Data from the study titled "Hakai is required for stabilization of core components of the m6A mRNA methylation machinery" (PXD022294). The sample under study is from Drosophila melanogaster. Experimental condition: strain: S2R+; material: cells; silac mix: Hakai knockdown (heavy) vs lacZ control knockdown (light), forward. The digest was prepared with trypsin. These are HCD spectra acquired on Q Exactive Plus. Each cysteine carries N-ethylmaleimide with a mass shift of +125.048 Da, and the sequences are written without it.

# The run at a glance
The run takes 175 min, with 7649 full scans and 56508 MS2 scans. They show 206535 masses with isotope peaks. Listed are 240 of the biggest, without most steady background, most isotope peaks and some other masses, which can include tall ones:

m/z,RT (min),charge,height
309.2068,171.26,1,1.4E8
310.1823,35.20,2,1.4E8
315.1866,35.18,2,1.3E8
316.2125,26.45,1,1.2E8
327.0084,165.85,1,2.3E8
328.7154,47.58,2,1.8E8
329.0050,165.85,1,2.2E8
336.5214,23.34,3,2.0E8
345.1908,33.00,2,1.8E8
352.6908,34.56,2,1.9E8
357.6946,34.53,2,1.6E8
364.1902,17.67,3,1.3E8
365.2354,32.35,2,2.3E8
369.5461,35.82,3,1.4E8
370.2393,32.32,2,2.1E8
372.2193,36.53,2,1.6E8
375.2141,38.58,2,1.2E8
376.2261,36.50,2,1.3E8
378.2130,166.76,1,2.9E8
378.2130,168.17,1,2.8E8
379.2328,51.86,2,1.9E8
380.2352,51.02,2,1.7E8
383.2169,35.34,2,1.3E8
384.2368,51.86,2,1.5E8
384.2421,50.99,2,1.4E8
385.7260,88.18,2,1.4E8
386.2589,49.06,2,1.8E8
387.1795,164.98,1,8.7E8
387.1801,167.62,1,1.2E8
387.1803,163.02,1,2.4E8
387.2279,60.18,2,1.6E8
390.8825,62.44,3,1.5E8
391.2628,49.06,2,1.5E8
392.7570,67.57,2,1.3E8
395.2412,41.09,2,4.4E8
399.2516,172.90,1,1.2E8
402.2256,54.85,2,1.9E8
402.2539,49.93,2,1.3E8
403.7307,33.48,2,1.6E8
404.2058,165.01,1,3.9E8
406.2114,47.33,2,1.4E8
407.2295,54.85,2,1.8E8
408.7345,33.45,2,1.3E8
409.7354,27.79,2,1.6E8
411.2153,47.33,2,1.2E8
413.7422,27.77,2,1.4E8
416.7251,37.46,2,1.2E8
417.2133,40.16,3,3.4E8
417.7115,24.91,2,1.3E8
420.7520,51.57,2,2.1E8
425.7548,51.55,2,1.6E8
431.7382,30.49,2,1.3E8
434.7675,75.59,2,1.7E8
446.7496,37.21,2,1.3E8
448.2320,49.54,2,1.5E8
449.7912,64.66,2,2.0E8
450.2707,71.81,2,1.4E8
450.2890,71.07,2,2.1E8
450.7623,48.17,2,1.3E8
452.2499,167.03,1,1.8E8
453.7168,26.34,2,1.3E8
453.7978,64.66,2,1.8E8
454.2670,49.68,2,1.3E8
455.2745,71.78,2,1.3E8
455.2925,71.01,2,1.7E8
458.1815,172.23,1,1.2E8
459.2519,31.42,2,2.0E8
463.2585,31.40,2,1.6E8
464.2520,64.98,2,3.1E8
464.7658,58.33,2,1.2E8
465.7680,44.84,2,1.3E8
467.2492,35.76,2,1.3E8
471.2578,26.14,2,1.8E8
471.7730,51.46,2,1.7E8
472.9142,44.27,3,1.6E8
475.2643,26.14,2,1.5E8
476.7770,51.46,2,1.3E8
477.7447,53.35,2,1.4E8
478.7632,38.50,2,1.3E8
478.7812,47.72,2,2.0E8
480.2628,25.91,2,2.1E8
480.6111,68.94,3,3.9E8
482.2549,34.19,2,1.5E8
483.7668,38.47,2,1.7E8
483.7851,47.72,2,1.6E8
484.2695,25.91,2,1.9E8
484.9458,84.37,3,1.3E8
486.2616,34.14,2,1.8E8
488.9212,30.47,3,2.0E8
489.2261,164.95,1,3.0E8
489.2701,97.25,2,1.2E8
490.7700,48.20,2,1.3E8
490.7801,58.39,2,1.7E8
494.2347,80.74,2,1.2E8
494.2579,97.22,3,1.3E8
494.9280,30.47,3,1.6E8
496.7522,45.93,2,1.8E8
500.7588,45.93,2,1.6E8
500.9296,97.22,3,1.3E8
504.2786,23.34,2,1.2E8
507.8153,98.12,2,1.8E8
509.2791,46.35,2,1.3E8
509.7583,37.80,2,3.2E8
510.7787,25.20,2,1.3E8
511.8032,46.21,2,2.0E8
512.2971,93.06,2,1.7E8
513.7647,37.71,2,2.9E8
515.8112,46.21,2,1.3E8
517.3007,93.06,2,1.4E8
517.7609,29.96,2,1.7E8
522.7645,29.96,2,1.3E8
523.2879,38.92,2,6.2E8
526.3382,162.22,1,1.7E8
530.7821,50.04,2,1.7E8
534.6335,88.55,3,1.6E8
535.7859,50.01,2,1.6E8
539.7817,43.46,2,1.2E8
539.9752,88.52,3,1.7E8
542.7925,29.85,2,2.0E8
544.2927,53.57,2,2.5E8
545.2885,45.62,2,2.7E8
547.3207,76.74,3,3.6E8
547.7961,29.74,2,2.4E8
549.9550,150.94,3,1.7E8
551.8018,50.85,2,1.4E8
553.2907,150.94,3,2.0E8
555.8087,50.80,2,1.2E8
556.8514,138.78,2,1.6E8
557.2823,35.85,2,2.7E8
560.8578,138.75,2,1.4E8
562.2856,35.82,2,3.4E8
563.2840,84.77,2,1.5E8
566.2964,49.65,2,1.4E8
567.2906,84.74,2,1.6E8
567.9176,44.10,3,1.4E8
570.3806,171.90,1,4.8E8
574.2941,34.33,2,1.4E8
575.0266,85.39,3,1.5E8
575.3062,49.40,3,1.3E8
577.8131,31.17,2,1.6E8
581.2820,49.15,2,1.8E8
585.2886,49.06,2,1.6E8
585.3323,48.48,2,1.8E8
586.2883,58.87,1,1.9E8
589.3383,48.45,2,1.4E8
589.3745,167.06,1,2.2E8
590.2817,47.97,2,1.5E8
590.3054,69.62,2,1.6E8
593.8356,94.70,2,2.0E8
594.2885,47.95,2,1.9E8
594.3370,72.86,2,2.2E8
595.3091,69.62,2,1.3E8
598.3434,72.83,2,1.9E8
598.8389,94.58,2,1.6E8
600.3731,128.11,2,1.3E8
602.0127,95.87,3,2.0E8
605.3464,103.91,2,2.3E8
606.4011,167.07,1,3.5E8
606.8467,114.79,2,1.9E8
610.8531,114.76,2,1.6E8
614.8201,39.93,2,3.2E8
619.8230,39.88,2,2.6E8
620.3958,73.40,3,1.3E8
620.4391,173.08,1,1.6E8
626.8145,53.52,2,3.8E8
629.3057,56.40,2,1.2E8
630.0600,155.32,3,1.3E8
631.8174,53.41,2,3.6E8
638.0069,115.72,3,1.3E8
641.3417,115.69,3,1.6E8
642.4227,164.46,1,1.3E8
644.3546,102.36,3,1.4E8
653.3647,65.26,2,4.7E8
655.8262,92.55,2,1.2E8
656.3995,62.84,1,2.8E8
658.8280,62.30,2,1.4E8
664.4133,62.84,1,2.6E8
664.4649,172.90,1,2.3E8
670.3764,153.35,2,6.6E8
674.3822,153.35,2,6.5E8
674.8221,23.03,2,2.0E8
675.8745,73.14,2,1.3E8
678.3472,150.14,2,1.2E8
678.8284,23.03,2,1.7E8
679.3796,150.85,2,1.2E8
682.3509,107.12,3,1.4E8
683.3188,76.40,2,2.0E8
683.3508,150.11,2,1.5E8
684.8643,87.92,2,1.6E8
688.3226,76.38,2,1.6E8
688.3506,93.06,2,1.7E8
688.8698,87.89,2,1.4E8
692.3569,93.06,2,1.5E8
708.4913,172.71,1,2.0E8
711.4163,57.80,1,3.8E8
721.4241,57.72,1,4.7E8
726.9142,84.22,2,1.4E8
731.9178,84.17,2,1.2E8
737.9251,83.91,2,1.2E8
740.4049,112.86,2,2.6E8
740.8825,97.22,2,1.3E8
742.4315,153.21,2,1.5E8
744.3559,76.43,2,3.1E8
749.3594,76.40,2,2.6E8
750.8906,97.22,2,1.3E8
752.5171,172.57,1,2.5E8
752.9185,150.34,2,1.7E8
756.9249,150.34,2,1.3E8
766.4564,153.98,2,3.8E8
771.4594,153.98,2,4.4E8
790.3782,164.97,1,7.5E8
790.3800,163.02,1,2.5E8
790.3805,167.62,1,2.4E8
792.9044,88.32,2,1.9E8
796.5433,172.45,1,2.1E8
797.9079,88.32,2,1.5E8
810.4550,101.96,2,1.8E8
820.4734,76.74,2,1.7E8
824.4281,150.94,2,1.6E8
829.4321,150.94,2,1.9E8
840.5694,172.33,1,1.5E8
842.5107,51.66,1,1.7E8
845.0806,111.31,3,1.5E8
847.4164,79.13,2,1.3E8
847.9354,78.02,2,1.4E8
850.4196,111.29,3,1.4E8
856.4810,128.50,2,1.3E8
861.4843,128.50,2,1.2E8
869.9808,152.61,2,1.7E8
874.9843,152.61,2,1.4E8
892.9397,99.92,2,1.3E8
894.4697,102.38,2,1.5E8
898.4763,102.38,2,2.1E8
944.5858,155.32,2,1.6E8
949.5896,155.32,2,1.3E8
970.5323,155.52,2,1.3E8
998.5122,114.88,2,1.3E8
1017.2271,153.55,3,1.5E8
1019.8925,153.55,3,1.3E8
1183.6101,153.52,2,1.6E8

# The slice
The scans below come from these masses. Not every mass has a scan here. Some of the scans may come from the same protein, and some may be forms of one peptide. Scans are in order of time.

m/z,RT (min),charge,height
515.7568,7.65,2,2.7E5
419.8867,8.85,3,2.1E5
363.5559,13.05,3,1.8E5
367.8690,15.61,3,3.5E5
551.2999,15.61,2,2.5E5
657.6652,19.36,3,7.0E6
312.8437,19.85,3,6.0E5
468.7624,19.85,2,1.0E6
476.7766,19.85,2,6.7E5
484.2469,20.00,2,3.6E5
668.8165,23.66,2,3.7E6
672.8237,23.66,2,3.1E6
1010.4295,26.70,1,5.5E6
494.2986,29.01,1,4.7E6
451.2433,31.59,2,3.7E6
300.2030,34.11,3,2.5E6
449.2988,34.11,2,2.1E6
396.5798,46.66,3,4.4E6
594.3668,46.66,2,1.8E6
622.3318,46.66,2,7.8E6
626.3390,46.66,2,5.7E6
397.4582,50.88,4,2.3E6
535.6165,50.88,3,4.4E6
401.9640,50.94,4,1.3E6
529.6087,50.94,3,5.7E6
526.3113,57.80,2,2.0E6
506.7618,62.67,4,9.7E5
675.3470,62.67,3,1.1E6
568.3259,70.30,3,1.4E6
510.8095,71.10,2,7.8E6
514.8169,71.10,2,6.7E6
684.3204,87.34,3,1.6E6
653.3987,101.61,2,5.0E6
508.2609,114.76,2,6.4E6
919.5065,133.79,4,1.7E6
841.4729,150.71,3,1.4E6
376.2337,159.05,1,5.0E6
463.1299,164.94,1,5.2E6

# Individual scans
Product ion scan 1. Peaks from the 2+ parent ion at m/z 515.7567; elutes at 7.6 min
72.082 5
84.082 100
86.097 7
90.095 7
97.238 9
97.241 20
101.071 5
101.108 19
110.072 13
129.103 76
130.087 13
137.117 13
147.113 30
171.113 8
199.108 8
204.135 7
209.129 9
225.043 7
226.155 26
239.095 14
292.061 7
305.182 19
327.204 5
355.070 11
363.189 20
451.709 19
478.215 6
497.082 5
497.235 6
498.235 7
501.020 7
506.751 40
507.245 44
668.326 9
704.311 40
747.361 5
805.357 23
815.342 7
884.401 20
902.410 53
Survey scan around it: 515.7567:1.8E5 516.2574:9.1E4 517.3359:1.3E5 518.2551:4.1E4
Annotated peaks: 84.08 [imm. K-NH3]; 129.10 [y1-H2O]; 902.41 [y8]; 507.25 [p-NH3(2+)]; 704.31 [y6]; 506.75 [p-H2O(2+)]; 147.11 [y1]; 226.16 [b2]; 805.36 [y7]; 884.40 [b8]; 363.19 [y3]; 451.71 [y8(2+)]; 101.11 [a1]; 130.09 [y1-NH3]; 668.33 [b6]; 209.13 [b2-NH3]; 199.11 [internal-PT]; 171.11 [internal-PT-CO]; 478.22 [y4]; 327.20 [b3]
Peptide: KPTPEDSEK
How sure: secure, 99%
Source protein: Precursor RNA processing 3, isoform A (Prp3, Q9VW52)

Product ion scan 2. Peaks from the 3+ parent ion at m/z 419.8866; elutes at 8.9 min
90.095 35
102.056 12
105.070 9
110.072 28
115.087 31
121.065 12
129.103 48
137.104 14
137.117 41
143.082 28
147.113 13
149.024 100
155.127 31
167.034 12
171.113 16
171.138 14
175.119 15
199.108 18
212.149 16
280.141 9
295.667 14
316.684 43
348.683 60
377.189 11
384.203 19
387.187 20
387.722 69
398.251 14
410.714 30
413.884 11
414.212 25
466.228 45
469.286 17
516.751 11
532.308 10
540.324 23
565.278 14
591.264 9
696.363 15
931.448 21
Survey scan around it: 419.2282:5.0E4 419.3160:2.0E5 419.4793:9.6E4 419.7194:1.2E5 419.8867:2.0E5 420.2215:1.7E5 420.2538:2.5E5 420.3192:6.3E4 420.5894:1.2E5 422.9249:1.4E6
Annotated peaks: 466.23 [y8(2+)]; 414.21 [p-NH3(3+)]; 931.45 [y8]; 175.12 [y1]; 565.28 [y10(2+)]; 295.67 [y5(2+)]; 102.06 [imm. E]; 516.75 [y9(2+)]; 413.88 [p-H2O(3+)]; 377.19 [y10(3+)]
Peptide: KPTPEDSEKAR
How sure: secure, 99%
Source protein: Precursor RNA processing 3, isoform A (Prp3, Q9VW52)

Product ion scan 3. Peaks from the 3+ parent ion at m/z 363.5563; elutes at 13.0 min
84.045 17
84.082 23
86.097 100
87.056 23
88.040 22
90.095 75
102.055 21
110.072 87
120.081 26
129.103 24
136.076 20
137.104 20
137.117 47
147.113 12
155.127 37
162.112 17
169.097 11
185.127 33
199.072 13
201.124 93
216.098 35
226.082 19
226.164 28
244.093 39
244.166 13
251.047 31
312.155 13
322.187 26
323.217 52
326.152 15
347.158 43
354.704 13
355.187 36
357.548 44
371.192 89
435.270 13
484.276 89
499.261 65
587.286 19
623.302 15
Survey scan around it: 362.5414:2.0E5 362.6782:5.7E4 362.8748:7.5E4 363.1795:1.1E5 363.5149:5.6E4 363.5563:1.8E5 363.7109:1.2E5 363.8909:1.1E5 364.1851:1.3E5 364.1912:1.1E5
Annotated peaks: no assignments
Peptide: unassigned

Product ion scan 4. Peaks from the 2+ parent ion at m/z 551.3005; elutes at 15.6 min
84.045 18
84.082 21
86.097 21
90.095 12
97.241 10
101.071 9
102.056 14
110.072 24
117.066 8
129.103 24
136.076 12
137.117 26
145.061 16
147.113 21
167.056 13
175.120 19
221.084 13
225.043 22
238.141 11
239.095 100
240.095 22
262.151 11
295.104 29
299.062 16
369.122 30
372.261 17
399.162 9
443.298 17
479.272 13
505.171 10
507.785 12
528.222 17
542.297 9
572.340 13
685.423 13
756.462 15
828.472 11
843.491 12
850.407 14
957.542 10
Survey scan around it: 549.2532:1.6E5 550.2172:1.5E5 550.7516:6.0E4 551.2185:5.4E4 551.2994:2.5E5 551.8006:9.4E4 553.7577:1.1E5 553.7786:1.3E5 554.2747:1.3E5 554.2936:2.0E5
Annotated peaks: 129.10 [y1-H2O]; 86.10 [imm. L/I]; 84.08 [imm. K-NH3]; 147.11 [y1]; 84.05 [imm. E-H2O]; 372.26 [y3]; 443.30 [y4]; 145.06 [b2]; 756.46 [y7]; 102.06 [imm. E]; 685.42 [y6]; 572.34 [y5]; 479.27 [y10(2+)]; 507.79 [y11(2+)]; 843.49 [y8]; 957.54 [y10]; 542.30 [p-H2O(2+)]; 399.16 [b6-H2O]; 117.07 [a2]
Peptide: SGGGSALEAPKK
How sure: secure, 99%
Source protein: Precursor RNA processing 3, isoform A (Prp3, Q9VW52)

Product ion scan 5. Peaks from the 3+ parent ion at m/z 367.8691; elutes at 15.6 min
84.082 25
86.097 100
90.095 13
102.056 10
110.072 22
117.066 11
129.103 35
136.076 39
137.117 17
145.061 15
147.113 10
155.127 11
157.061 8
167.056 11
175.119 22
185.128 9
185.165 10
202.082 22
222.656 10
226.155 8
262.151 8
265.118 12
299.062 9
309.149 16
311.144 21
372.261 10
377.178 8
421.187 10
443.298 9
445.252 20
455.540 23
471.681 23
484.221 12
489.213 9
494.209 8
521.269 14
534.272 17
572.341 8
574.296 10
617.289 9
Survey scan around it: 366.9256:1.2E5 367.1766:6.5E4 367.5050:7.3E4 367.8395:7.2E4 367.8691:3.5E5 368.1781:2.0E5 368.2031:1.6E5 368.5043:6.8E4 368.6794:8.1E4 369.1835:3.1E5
The same neutral mass as scan 4, in a different charge state and at about the same time. Shared peaks include scan 4's b2, y1, y3, y4 and y5.
Annotated peaks: 86.10 [imm. L/I]; 129.10 [y1-H2O]; 84.08 [imm. K-NH3]; 202.08 [b3]; 145.06 [b2]; 117.07 [a2]; 372.26 [y3]; 102.06 [imm. E]; 147.11 [y1]; 443.30 [y4]; 572.34 [y5]
Peptide: SGGGSALEAPKK
How sure: secure, 99%
Source protein: Precursor RNA processing 3, isoform A (Prp3, Q9VW52)

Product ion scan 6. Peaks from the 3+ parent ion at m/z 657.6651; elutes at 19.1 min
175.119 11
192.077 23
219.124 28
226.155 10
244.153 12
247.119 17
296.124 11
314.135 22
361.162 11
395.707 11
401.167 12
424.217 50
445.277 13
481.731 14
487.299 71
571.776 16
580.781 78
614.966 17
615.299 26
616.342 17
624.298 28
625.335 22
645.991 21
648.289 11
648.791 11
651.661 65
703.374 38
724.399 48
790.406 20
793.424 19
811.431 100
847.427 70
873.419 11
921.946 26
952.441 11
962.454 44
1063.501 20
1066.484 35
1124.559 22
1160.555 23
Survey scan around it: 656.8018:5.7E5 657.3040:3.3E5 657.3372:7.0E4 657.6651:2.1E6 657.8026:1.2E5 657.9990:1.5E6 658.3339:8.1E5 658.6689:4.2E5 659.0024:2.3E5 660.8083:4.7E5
Annotated peaks: no assignments
Peptide: none found

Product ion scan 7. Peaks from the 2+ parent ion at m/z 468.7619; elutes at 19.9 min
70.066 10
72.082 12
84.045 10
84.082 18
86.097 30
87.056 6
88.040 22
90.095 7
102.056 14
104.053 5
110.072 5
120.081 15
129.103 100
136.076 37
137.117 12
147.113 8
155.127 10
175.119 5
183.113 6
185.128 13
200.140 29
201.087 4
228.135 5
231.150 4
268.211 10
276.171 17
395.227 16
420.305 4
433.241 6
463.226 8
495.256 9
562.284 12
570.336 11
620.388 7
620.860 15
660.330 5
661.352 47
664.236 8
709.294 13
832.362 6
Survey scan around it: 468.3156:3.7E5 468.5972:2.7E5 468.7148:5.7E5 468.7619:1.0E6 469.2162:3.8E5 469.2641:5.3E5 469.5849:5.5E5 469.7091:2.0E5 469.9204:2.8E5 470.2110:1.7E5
Annotated peaks: 129.10 [y1-H2O]; 661.35 [y6]; 200.14 [y2-H2O]; 84.08 [imm. K-NH3]; 276.17 [b2]; 395.23 [y7(2+)]; 120.08 [imm. F]; 102.06 [imm. E]; 72.08 [imm. V]; 562.28 [y5]; 84.05 [imm. E-H2O]; 147.11 [y1]; 87.06 [imm. N]; 433.24 [y4]
Peptide: FKVETNAK
How sure: secure, 99%
Source protein: Precursor RNA processing 3, isoform A (Prp3, Q9VW52)

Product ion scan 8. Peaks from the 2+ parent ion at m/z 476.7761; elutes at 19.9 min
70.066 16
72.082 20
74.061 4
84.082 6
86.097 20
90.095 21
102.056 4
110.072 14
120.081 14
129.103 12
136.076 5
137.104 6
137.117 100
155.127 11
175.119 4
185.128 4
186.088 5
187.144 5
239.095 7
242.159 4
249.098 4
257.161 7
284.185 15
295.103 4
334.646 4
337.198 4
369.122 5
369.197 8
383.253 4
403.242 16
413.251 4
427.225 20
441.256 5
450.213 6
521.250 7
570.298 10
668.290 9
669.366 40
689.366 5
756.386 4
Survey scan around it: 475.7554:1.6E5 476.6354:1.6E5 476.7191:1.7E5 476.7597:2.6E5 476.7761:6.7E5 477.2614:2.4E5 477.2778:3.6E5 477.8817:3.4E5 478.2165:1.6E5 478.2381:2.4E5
Annotated peaks: 137.12 [y1-H2O]; 669.37 [y6]; 72.08 [imm. V]; 403.24 [y7(2+)]; 284.19 [b2]; 120.08 [imm. F]; 155.13 [y1]; 570.30 [y5]; 441.26 [y4]; 102.06 [imm. E]; 383.25 [b3]; 74.06 [imm. T]
Peptide: FK[+8.0142]VETNAK[+8.0142]
How sure: secure, 99%
Source protein: Precursor RNA processing 3, isoform A (Prp3, Q9VW52)

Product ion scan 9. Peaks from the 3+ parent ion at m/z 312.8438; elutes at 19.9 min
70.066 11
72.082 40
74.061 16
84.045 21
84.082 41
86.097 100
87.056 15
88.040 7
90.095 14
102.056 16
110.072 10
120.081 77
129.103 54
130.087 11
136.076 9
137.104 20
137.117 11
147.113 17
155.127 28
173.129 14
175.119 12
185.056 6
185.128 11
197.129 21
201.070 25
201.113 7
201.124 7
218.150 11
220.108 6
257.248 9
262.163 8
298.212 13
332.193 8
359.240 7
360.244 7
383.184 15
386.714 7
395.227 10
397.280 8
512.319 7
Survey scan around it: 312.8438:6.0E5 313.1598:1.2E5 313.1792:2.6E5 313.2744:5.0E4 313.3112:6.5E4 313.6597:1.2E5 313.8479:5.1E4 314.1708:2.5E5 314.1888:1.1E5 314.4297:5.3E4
Annotated peaks: 120.08 [imm. F]; 129.10 [y1-H2O]; 84.08 [imm. K-NH3]; 72.08 [imm. V]; 84.05 [imm. E-H2O]; 147.11 [y1]; 74.06 [y1(2+)]; 102.06 [imm. E]; 87.06 [imm. N]; 130.09 [y1-NH3]; 218.15 [y2]; 395.23 [y7(2+)]; 332.19 [y3]; 201.12 [y2-NH3]; 386.71 [y7-NH3(2+)]
Peptide: FKVETNAK
How sure: secure, 98%
Source protein: Precursor RNA processing 3, isoform A (Prp3, Q9VW52)

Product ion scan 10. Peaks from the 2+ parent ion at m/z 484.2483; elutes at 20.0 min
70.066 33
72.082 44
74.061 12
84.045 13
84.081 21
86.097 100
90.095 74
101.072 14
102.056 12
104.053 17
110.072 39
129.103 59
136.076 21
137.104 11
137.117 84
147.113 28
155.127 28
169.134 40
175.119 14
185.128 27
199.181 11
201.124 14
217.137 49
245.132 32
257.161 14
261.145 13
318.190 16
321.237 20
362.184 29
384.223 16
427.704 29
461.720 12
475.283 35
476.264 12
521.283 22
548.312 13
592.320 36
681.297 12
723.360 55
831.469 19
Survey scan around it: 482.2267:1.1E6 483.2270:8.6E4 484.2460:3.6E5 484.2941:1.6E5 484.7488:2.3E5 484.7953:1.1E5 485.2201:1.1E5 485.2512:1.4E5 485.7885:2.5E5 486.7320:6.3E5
Annotated peaks: 86.10 [imm. L/I]; 723.36 [y6]; 217.14 [a2]; 110.07 [imm. H]; 592.32 [y5]; 245.13 [b2]; 427.70 [y7(2+)]; 362.18 [y6(2+)]; 185.13 [y1]; 521.28 [y4]; 104.05 [imm. M]; 384.22 [y3]; 101.07 [imm. Q]; 261.15 [y4(2+)]; 84.05 [imm. Q-NH3]
Peptide: LMMAHAQR[+10.0083]
How sure: secure, 99%
Source protein: Precursor RNA processing 3, isoform A (Prp3, Q9VW52)

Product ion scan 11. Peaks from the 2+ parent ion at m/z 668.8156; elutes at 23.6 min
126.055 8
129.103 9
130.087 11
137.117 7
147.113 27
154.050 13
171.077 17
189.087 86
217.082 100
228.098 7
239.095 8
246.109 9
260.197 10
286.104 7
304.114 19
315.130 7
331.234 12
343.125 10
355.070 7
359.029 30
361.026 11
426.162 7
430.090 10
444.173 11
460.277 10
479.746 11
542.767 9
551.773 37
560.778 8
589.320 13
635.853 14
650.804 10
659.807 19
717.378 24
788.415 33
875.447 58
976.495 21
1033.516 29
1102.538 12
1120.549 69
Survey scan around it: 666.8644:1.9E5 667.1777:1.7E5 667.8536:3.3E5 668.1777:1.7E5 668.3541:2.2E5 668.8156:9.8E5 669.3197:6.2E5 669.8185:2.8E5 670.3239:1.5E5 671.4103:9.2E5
Annotated peaks: 217.08 [b2]; 189.09 [a2]; 1120.55 [y11]; 875.45 [y8]; 551.77 [y11-H2O(2+)]; 788.42 [y7]; 1033.52 [y10]; 147.11 [y1]; 717.38 [y6]; 976.50 [y9]; 659.81 [p-H2O(2+)]; 304.11 [b3]; 589.32 [y5]; 331.23 [y3]; 1102.54 [y11-H2O]; 130.09 [y1-NH3]; 479.75 [y9-H2O(2+)]; 444.17 [b5-H2O]; 460.28 [y4]; 260.20 [y2]; 343.13 [b4-H2O]; 246.11 [internal-SGT]; 129.10 [y1-H2O]; 560.78 [y11(2+)]; 286.10 [b3-H2O]; 228.10 [internal-SGT-H2O]
Peptide: SESGTSAQEEAIK
How sure: secure, 99%
Source protein: Precursor RNA processing 3, isoform A (Prp3, Q9VW52)

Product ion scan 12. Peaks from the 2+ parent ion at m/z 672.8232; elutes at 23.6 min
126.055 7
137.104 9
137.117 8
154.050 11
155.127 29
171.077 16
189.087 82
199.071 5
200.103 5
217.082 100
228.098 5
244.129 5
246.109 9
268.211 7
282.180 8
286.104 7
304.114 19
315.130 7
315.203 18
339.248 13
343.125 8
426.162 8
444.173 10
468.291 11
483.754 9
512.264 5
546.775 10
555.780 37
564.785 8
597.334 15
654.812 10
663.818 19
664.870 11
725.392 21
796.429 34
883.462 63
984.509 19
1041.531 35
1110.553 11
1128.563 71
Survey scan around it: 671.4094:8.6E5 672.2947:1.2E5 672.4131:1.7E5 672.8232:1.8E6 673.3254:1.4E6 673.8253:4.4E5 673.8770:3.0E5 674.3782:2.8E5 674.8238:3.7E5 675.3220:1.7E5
Compared with scan 11, this peptide measures about 8.02 Da heavier. Shared peaks include that scan's b2 and b3. Moved by the same mass: that scan's y1 to 155.13, y2 to 268.21, y3 to 339.25, y4 to 468.29, y5 to 597.33.
Annotated peaks: 217.08 [b2]; 189.09 [a2]; 1128.56 [y11]; 883.46 [y8]; 555.78 [y11-H2O(2+)]; 1041.53 [y10]; 796.43 [y7]; 155.13 [y1]; 725.39 [y6]; 984.51 [y9]; 663.82 [p-H2O(2+)]; 304.11 [b3]; 597.33 [y5]; 339.25 [y3]; 1110.55 [y11-H2O]; 468.29 [y4]; 444.17 [b5-H2O]; 483.75 [y9-H2O(2+)]; 246.11 [internal-SGT]; 343.13 [b4-H2O]; 137.12 [y1-H2O]; 564.79 [y11(2+)]; 268.21 [y2]; 286.10 [b3-H2O]; 228.10 [internal-SGT-H2O]; 512.26 [y10-H2O(2+)]; 200.10 [internal-AQ]; 199.07 [b2-H2O]
Peptide: SESGTSAQEEAIK[+8.0142]
How sure: secure, 99%
Source protein: Precursor RNA processing 3, isoform A (Prp3, Q9VW52)

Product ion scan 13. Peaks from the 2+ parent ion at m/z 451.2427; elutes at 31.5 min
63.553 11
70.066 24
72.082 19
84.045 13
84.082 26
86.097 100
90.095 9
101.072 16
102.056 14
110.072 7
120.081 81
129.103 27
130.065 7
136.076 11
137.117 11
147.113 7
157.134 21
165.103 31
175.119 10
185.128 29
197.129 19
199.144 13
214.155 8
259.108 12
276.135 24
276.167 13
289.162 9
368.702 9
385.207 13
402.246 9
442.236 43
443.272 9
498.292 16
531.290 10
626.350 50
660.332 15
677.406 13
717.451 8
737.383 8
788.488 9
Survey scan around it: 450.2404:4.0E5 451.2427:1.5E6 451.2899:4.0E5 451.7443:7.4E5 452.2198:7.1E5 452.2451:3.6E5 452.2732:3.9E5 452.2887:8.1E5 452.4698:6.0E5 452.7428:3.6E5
Annotated peaks: 86.10 [imm. L/I]; 120.08 [imm. F]; 626.35 [y5]; 442.24 [p-H2O(2+)]; 185.13 [y1]; 276.14 [b2]; 498.29 [y4]; 101.07 [imm. Q]; 102.06 [imm. E]; 385.21 [y3]; 84.05 [imm. E-H2O]; 259.11 [b2-NH3]; 368.70 [y6-H2O(2+)]; 737.38 [y6-NH3]
Peptide: FQQLAER[+10.0083]
How sure: secure, 98%
Source protein: Precursor RNA processing 3, isoform A (Prp3, Q9VW52)

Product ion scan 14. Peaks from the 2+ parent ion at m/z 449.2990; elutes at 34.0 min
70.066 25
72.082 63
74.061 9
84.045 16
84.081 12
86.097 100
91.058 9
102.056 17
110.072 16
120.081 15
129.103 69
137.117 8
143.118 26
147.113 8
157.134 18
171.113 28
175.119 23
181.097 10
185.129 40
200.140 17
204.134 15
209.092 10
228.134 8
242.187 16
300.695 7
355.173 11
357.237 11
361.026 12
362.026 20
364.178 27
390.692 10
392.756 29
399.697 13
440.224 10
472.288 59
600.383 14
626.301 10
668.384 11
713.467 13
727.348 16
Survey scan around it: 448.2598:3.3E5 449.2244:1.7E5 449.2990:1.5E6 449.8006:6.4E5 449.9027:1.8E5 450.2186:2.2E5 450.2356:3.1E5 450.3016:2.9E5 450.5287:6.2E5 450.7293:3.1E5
Annotated peaks: 86.10 [imm. L/I]; 72.08 [imm. V]; 472.29 [y4]; 185.13 [b2]; 392.76 [y7(2+)]; 70.07 [imm. P]; 175.12 [y1]; 157.13 [a2]; 242.19 [internal-LK]; 600.38 [y5]; 713.47 [y6]; 84.08 [imm. K-NH3]; 357.24 [y6(2+)]; 74.06 [imm. T]; 228.13 [y4-NH3(2+)]; 300.70 [y5(2+)]
Peptide: IALKPTVR
How sure: secure, 99%
Source protein: Precursor RNA processing 3, isoform A (Prp3, Q9VW52)

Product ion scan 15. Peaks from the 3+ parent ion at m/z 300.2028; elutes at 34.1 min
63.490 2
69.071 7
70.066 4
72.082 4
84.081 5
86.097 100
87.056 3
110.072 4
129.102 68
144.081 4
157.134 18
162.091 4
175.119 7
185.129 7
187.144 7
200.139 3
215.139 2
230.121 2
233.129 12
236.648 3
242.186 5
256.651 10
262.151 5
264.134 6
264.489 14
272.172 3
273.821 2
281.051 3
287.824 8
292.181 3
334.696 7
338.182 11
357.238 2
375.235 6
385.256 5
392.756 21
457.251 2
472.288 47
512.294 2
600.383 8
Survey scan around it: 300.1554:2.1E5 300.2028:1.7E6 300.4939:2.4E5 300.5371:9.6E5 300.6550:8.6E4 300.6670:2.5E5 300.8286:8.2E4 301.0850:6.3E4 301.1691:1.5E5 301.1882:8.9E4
Annotated peaks: 86.10 [imm. L/I]; 472.29 [y4]; 392.76 [y7(2+)]; 157.13 [a2]; 600.38 [y5]; 185.13 [b2]; 175.12 [y1]; 375.24 [y3]; 84.08 [imm. K-NH3]; 242.19 [internal-LK]; 70.07 [imm. P]; 72.08 [imm. V]; 236.65 [y4(2+)]; 292.18 [y5-NH3(2+)]; 357.24 [y6(2+)]
Peptide: IALKPTVR picked at isotope +1
How sure: secure, 99%
Source protein: Precursor RNA processing 3, isoform A (Prp3, Q9VW52)

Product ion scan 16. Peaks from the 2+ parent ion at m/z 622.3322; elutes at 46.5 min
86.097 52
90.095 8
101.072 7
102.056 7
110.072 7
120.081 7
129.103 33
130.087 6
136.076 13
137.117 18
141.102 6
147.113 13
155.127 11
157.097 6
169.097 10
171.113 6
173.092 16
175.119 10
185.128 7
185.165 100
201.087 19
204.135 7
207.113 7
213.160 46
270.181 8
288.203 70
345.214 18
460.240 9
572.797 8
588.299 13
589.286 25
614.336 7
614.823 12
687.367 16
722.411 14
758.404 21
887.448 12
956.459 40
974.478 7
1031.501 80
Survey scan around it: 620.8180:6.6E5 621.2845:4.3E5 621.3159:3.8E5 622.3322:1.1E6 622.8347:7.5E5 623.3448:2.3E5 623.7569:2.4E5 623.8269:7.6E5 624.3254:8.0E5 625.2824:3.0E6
Annotated peaks: 185.17 [a2]; 1031.50 [y10]; 86.10 [imm. L/I]; 213.16 [b2]; 129.10 [y1-H2O]; 758.40 [y7]; 201.09 [internal-EA]; 345.21 [y3]; 173.09 [internal-EA-CO]; 687.37 [y6]; 147.11 [y1]; 588.30 [y5]; 887.45 [y8]; 460.24 [y4]; 270.18 [b3]; 572.80 [y11(2+)]; 974.48 [y9]; 101.07 [imm. Q]; 102.06 [imm. E]; 130.09 [y1-NH3]; 171.11 [internal-LG]
Peptide: VLGSEAVQDPTK
How sure: secure, 99%
Source protein: Precursor RNA processing 3, isoform A (Prp3, Q9VW52)

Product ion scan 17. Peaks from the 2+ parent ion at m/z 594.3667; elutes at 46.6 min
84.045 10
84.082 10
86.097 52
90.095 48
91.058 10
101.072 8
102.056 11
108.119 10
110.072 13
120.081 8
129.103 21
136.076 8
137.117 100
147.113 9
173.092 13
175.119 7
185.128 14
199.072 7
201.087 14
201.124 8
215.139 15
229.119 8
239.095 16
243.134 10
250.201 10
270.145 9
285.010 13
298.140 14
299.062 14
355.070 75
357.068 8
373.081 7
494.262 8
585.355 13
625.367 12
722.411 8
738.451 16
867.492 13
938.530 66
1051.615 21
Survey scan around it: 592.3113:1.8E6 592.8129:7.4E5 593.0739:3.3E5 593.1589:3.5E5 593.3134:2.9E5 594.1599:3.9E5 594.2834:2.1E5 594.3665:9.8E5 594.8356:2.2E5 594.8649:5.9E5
Annotated peaks: 938.53 [y8]; 86.10 [imm. L/I]; 1051.62 [y9]; 738.45 [y6]; 185.13 [y1]; 585.36 [p-H2O(2+)]; 867.49 [y7]; 625.37 [y5]; 102.06 [imm. E]; 250.20 [b2]; 84.05 [imm. E-H2O]; 101.07 [imm. Q]
Peptide: K[+8.0142]IAELQAQIR[+10.0083]
How sure: secure, 99%
Source protein: Precursor RNA processing 3, isoform A (Prp3, Q9VW52)

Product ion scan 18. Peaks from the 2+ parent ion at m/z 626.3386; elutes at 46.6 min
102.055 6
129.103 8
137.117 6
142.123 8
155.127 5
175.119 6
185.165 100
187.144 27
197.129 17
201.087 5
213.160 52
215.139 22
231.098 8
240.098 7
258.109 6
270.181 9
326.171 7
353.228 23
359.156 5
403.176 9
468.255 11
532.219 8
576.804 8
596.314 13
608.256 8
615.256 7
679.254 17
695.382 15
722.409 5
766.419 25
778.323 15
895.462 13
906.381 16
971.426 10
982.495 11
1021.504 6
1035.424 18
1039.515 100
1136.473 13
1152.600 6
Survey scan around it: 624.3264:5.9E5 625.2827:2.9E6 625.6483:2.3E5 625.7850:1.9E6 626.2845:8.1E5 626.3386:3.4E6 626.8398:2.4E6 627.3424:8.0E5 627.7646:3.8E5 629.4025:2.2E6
Against scan 16, this peptide measures about 8.01 Da heavier. Shared peaks include that scan's b2 and b3. Shifted by that mass: scan 16's y1 to 155.13, y3 to 353.23, y4 to 468.26, y5 to 596.31, y6 to 695.38.
Annotated peaks: 185.17 [a2]; 1039.52 [y10]; 213.16 [b2]; 766.42 [y7]; 353.23 [y3]; 695.38 [y6]; 895.46 [y8]; 596.31 [y5]; 468.26 [y4]; 982.50 [y9]; 270.18 [b3]; 576.80 [y11(2+)]; 1152.60 [y11]; 102.06 [imm. E]; 137.12 [y1-H2O]; 1021.50 [y10-H2O]; 201.09 [internal-EA]; 155.13 [y1]
Peptide: VLGSEAVQDPTK[+8.0142]
How sure: secure, 99%
Source protein: Precursor RNA processing 3, isoform A (Prp3, Q9VW52)

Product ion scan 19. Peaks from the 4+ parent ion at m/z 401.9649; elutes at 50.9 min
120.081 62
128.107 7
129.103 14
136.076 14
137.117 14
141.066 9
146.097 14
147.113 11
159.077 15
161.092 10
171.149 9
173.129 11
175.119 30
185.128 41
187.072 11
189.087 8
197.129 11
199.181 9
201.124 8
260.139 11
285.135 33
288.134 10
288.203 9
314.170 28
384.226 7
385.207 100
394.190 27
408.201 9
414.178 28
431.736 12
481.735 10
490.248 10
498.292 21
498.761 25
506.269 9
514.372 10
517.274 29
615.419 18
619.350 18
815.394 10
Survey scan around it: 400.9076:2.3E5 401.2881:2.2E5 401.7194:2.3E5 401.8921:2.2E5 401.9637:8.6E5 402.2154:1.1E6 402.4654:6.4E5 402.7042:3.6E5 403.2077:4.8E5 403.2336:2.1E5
Against scan 13, the neutral mass is about 703.36 Da heavier. The peaks in common include scan 13's y1, y3 and y4.
Annotated peaks: 385.21 [y3]; 120.08 [imm. F]; 185.13 [y1]; 285.14 [b2]; 517.27 [internal-FQQL]; 414.18 [b3]; 314.17 [y2]; 498.29 [y4]; 490.25 [b8(2+)]; 481.74 [b8-NH3(2+)]
Peptide: FHEPGK[+8.0142]FQQLAER[+10.0083]
How sure: secure, 99%
Source protein: Precursor RNA processing 3, isoform A (Prp3, Q9VW52)

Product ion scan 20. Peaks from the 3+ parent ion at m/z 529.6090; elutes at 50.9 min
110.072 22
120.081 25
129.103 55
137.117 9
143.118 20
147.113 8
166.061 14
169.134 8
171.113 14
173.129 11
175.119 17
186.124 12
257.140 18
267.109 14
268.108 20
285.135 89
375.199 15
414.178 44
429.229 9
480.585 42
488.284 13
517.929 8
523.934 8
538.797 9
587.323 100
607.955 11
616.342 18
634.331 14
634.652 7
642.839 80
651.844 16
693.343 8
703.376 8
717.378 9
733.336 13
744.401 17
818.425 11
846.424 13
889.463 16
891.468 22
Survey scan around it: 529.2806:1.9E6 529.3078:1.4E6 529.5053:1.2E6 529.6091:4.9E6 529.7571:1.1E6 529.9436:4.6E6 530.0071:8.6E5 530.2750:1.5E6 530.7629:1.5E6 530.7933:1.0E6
Annotated peaks: 587.32 [y10(2+)]; 285.14 [b2]; 642.84 [y11-H2O(2+)]; 414.18 [b3]; 480.59 [y12(3+)]; 120.08 [imm. F]; 110.07 [imm. H]; 891.47 [y7]; 616.34 [y5]; 257.14 [a2]; 744.40 [y6]; 175.12 [y1]; 651.84 [y11(2+)]; 375.20 [y3]; 267.11 [internal-HE]; 488.28 [y4]; 186.12 [internal-GK]; 538.80 [y9(2+)]; 523.93 [p-NH3(3+)]
Peptide: FHEPGKFQQLAER
How sure: secure, 99%
Source protein: Precursor RNA processing 3, isoform A (Prp3, Q9VW52)

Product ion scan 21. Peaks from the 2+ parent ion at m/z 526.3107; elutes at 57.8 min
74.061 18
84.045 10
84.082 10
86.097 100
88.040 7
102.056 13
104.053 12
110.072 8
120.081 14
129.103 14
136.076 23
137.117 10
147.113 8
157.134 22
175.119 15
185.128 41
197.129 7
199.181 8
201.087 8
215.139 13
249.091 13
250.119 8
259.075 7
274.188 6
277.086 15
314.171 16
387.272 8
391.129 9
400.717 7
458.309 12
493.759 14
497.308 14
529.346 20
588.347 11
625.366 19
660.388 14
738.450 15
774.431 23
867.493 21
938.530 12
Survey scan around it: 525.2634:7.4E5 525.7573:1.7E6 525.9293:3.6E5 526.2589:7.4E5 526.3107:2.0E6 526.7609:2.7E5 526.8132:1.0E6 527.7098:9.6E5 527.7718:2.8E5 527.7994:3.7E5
Compared with scan 17, the neutral mass is about 136.11 Da lighter. The peaks in common include scan 17's y5, y6 and y8.
Annotated peaks: 86.10 [imm. L/I]; 185.13 [b2]; 157.13 [a2]; 867.49 [b8]; 625.37 [y5]; 314.17 [b3]; 738.45 [y6]; 497.31 [y4]; 102.06 [imm. E]; 938.53 [y8]; 84.05 [imm. E-H2O]; 201.09 [internal-AE]
Peptide: IAELQAQIR[+10.0083]
How sure: secure, 99%
Source protein: Precursor RNA processing 3, isoform A (Prp3, Q9VW52)

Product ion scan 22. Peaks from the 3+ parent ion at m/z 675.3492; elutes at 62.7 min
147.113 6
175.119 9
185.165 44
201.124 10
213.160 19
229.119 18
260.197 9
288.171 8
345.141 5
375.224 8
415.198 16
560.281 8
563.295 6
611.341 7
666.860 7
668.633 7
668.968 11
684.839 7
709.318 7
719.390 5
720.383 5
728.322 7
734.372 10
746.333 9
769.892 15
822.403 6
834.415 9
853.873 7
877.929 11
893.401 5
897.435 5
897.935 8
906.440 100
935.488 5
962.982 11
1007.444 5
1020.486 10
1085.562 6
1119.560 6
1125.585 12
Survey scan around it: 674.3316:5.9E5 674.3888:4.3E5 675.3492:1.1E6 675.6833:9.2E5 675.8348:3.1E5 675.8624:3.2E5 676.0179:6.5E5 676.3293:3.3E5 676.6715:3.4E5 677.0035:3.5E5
Compared with scan 16, the neutral mass is about 780.38 Da heavier. Recurring here: that scan's b2. Shifted by that mass, divided by the ion's charge: that scan's y3 to 1125.59 (y9 here), y11(2+) to 962.98 (y17(2+) here).
Annotated peaks: 906.44 [y16(2+)]; 185.17 [a2]; 213.16 [b2]; 769.89 [y13(2+)]; 1125.59 [y9]; 962.98 [y17(2+)]; 877.93 [y15(2+)]; 734.37 [y12(2+)]; 175.12 [y1]; 834.42 [y14(2+)]; 897.94 [y16-NH3(2+)]; 684.84 [y11(2+)]; 563.30 [y9(2+)]; 345.14 [internal-GSEA]; 897.44 [y16-H2O(2+)]
Peptide: VLGSEAVQDPTKMEQHVR
How sure: secure, 99%
Source protein: Precursor RNA processing 3, isoform A (Prp3, Q9VW52)

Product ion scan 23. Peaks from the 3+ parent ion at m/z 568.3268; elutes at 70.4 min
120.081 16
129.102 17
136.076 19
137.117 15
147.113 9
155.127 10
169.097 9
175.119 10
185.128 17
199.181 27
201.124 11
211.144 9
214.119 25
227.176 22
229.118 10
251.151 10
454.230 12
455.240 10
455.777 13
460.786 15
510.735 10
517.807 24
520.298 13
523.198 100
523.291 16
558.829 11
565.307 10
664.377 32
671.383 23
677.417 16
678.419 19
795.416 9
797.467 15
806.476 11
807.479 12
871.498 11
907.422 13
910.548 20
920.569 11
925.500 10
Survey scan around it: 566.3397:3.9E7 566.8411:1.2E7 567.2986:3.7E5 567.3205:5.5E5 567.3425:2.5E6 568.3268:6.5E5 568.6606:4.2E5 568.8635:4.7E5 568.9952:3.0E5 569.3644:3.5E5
Annotated peaks: 664.38 [b6]; 671.38 [y6]; 137.12 [y1-H2O]; 520.30 [y10(2+)]; 871.50 [y8]; 565.31 [b5]; 155.13 [y1]
Peptide: K[+8.0142]EEVAVPASLSSTQIK[+8.0142]
How sure: favoured, 75%
Source protein: Precursor RNA processing 3, isoform A (Prp3, Q9VW52), if the peptide is right

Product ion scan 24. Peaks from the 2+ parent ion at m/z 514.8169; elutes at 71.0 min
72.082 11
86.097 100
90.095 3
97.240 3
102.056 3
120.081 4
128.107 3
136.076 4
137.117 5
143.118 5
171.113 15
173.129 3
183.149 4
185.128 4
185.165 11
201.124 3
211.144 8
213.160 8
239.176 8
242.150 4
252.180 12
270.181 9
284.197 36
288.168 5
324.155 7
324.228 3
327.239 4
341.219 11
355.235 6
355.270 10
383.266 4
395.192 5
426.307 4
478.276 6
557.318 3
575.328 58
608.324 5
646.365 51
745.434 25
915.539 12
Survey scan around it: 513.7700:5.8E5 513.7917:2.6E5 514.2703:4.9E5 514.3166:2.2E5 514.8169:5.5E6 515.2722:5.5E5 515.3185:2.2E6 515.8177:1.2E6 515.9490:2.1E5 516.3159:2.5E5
Annotated peaks: 86.10 [imm. L/I]; 575.33 [y5]; 646.37 [y6]; 284.20 [b3]; 745.43 [y7]; 171.11 [b2]; 252.18 [y2]; 915.54 [y9]; 72.08 [imm. V]; 341.22 [internal-GLVA]; 185.17 [internal-LV-CO]; 355.27 [a4]; 270.18 [internal-GLV]; 213.16 [internal-LV]; 324.16 [internal-PPE]; 478.28 [y4]; 143.12 [a2]; 395.19 [internal-APPE]; 137.12 [y1-H2O]; 288.17 [y5(2+)]; 383.27 [b4]; 557.32 [y5-H2O]; 102.06 [imm. E]
Peptide: LGLVAPPEPK[+8.0142]
How sure: secure, 99%
Source protein: Precursor RNA processing 3, isoform A (Prp3, Q9VW52)

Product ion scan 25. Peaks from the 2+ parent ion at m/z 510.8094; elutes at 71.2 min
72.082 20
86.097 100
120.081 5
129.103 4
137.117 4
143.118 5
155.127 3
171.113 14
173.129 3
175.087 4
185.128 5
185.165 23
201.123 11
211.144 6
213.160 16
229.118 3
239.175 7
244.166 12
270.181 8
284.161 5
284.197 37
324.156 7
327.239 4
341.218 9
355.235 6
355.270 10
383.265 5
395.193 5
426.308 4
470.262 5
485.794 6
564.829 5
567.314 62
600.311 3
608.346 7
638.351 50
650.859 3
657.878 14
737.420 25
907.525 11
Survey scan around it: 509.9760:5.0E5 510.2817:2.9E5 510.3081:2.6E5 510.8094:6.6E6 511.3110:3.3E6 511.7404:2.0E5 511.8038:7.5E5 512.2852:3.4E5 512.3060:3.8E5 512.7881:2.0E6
Against scan 24, this peptide measures about 8.02 Da lighter. Shared peaks include scan 24's b2, b3 and b4. Moved by the same mass, divided by the ion's charge: scan 24's y2 to 244.17, y4 to 470.26, y5 to 567.31, y5(2+) to 284.16, y6 to 638.35.
Annotated peaks: 86.10 [imm. L/I]; 567.31 [y5]; 638.35 [y6]; 284.20 [b3]; 737.42 [y7]; 185.17 [internal-LV-CO]; 72.08 [imm. V]; 213.16 [internal-LV]; 171.11 [b2]; 244.17 [y2]; 907.53 [y9]; 355.27 [a4]; 341.22 [internal-GLVA]; 270.18 [internal-GLV]; 324.16 [internal-PPE]; 470.26 [y4]; 383.27 [b4]; 395.19 [internal-APPE]; 284.16 [y5(2+)]; 143.12 [a2]; 129.10 [y1-H2O]
Peptide: LGLVAPPEPK
How sure: secure, 99%
Source protein: Precursor RNA processing 3, isoform A (Prp3, Q9VW52)

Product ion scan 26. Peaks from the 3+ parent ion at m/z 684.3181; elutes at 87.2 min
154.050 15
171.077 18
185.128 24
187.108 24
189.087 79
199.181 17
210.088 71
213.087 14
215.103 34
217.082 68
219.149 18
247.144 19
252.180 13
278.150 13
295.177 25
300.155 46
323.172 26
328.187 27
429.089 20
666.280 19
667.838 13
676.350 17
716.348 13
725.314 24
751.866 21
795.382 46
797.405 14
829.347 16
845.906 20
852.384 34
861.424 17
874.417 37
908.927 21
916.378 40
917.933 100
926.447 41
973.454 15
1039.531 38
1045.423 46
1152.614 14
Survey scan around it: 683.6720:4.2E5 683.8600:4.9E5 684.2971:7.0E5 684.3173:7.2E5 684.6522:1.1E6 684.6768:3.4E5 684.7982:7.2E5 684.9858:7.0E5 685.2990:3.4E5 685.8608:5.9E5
Compared with scan 12, this peptide measures about 706.30 Da heavier. The peaks in common include scan 12's b2. Shifted by that mass, divided by the ion's charge: scan 12's y1 to 861.42 (y6 here), y11(2+) to 917.93 (y16(2+) here).
Annotated peaks: 917.93 [y16(2+)]; 189.09 [a2]; 217.08 [b2]; 300.16 [y2]; 795.38 [y13(2+)]; 874.42 [y15(2+)]; 185.13 [y1]; 725.31 [y5]; 751.87 [y12(2+)]; 908.93 [y16-H2O(2+)]; 845.91 [y14(2+)]; 861.42 [y6]; 973.45 [y17-H2O(2+)]; 716.35 [y11(2+)]
Peptide: SESGTSAQEEAIK[+8.0142]YFDDR[+10.0083]
How sure: secure, 99%
Source protein: Precursor RNA processing 3, isoform A (Prp3, Q9VW52)

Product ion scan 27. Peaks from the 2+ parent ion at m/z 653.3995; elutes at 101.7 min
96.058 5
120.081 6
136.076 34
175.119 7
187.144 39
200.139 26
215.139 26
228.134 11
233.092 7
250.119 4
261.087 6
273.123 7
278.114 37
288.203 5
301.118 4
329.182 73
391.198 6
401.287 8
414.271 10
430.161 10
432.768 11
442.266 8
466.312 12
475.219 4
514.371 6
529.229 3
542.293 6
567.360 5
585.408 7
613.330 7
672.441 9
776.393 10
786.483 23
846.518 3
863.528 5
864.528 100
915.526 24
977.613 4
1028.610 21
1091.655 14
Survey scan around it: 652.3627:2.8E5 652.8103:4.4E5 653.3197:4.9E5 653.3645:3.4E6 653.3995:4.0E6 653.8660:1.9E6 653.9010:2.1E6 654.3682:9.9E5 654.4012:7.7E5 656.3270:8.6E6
Annotated peaks: 864.53 [y8]; 329.18 [b3]; 187.14 [a2]; 215.14 [b2]; 200.14 [internal-IN-CO]; 1091.66 [y10]; 466.31 [y4]; 432.77 [y8(2+)]; 228.13 [internal-IN]; 414.27 [a4]; 442.27 [b4]; 567.36 [y5]; 977.61 [y9]; 846.52 [y8-H2O]
Peptide: TINIPTVTPTLK[+8.0142]
How sure: probable, 85%
Source protein: Precursor RNA processing 3, isoform A (Prp3, Q9VW52)

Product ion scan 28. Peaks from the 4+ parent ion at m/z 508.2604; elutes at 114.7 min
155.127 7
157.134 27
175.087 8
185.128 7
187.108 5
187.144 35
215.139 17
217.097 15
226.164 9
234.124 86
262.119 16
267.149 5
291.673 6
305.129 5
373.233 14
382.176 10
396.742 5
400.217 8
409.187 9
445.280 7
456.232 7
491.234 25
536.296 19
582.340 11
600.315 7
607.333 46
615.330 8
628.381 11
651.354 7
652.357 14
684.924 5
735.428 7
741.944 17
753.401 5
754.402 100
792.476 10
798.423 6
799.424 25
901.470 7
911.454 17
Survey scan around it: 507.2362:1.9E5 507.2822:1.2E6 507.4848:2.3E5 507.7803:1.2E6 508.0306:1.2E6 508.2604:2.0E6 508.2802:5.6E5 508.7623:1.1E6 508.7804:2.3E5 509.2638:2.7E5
Annotated peaks: no assignments
Peptide: not identified

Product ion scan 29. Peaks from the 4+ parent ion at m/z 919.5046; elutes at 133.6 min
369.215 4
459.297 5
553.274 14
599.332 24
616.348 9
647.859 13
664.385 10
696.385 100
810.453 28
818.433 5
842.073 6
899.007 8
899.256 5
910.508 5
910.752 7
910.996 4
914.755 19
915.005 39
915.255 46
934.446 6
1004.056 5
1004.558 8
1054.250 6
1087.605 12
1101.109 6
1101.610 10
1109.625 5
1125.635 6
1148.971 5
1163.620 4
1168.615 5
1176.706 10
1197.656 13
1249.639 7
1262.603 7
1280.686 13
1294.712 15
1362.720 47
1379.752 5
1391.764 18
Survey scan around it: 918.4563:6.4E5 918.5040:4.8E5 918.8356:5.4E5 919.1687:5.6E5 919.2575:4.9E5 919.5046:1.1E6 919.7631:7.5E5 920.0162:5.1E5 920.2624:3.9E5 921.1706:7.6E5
Annotated peaks: no assignments
Peptide: no reliable match

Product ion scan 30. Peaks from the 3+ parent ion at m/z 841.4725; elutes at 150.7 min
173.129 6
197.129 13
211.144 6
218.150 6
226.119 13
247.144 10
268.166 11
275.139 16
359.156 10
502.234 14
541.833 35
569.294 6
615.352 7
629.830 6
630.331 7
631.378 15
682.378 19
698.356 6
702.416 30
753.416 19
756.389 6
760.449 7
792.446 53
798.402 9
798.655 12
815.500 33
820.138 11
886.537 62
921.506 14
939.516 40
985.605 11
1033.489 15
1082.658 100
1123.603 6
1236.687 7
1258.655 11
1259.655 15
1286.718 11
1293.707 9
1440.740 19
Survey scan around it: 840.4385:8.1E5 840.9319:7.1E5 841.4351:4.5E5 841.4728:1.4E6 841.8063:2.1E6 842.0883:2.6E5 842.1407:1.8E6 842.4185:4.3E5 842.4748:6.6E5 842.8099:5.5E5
Annotated peaks: 1082.66 [y11]; 886.54 [y9]; 792.45 [y16(2+)]; 939.52 [b9]; 541.83 [y11(2+)]; 815.50 [y8]; 702.42 [y7]; 1440.74 [b14]; 682.38 [b6]; 753.42 [b7]; 631.38 [y6]; 921.51 [b9-H2O]; 502.23 [internal-PSIGM[+15.9949]]; 226.12 [b2-H2O]; 197.13 [internal-VP]; 268.17 [internal-PVA]; 820.14 [p-CH4SO(3+)]; 1286.72 [y13]; 985.61 [y10]; 359.16 [b3]; 1293.71 [b13]; 1236.69 [b12]; 760.45 [y16-CH4SO(2+)]; 615.35 [y12(2+)]; 211.14 [internal-PL]; 569.29 [b5]; 218.15 [y2]; 1123.60 [b11]
Peptide: DKDPLLASVPSIGM[+15.9949]PVALATQALAK
How sure: secure, 99%
Source protein: Precursor RNA processing 3, isoform A (Prp3, Q9VW52)

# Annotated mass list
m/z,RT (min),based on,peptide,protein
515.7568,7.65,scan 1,KPTPEDSEK,Prp3
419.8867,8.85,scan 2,KPTPEDSEKAR,Prp3
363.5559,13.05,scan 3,no label,-
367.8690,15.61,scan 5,SGGGSALEAPKK,Prp3
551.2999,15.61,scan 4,SGGGSALEAPKK,Prp3
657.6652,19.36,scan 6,no label,-
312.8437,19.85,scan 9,FKVETNAK,Prp3
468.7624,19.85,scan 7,FKVETNAK,Prp3
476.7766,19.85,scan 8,FK[+8.0142]VETNAK[+8.0142],Prp3
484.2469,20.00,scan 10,LMMAHAQR[+10.0083],Prp3
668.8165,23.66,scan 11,SESGTSAQEEAIK,Prp3
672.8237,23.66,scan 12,SESGTSAQEEAIK[+8.0142],Prp3
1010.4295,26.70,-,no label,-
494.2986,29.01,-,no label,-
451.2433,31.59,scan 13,FQQLAER[+10.0083],Prp3
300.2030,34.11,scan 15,IALKPTVR picked at isotope +1,Prp3
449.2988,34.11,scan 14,IALKPTVR,Prp3
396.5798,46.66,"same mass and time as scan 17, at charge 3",K[+8.0142]IAELQAQIR[+10.0083],Prp3
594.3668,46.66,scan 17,K[+8.0142]IAELQAQIR[+10.0083],Prp3
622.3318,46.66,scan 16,VLGSEAVQDPTK,Prp3
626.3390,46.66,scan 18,VLGSEAVQDPTK[+8.0142],Prp3
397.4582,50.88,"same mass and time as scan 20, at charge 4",FHEPGKFQQLAER,Prp3
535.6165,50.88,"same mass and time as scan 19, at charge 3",FHEPGK[+8.0142]FQQLAER[+10.0083],Prp3
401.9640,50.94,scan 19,FHEPGK[+8.0142]FQQLAER[+10.0083],Prp3
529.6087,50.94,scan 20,FHEPGKFQQLAER,Prp3
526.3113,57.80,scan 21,IAELQAQIR[+10.0083],Prp3
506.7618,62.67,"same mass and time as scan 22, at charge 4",VLGSEAVQDPTKMEQHVR,Prp3
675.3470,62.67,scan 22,VLGSEAVQDPTKMEQHVR,Prp3
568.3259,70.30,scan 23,K[+8.0142]EEVAVPASLSSTQIK[+8.0142] (uncertain),"Prp3, if the peptide is right"
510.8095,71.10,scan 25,LGLVAPPEPK,Prp3
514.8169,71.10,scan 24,LGLVAPPEPK[+8.0142],Prp3
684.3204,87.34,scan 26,SESGTSAQEEAIK[+8.0142]YFDDR[+10.0083],Prp3
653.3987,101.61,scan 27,TINIPTVTPTLK[+8.0142],Prp3
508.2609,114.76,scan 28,no label,-
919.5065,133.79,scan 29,no label,-
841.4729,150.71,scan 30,DKDPLLASVPSIGM[+15.9949]PVALATQALAK,Prp3
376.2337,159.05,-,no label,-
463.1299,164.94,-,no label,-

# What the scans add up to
- Scans 1, 2, 4, 5, 7, 8, 9, 10, 11, 12, 13, 14, 15, 16, 17, 18, 19, 20, 21, 22, 24, 25, 26, 27 and 30: 17 peptides of Precursor RNA processing 3, isoform A (Prp3, Q9VW52). These scans cover residues 27-38, 70-77, 91-136, 184-195, 216-241, 248-260, 386-395, 404-421 and 479-486 of its 598 residues. Scan 23 may belong here too.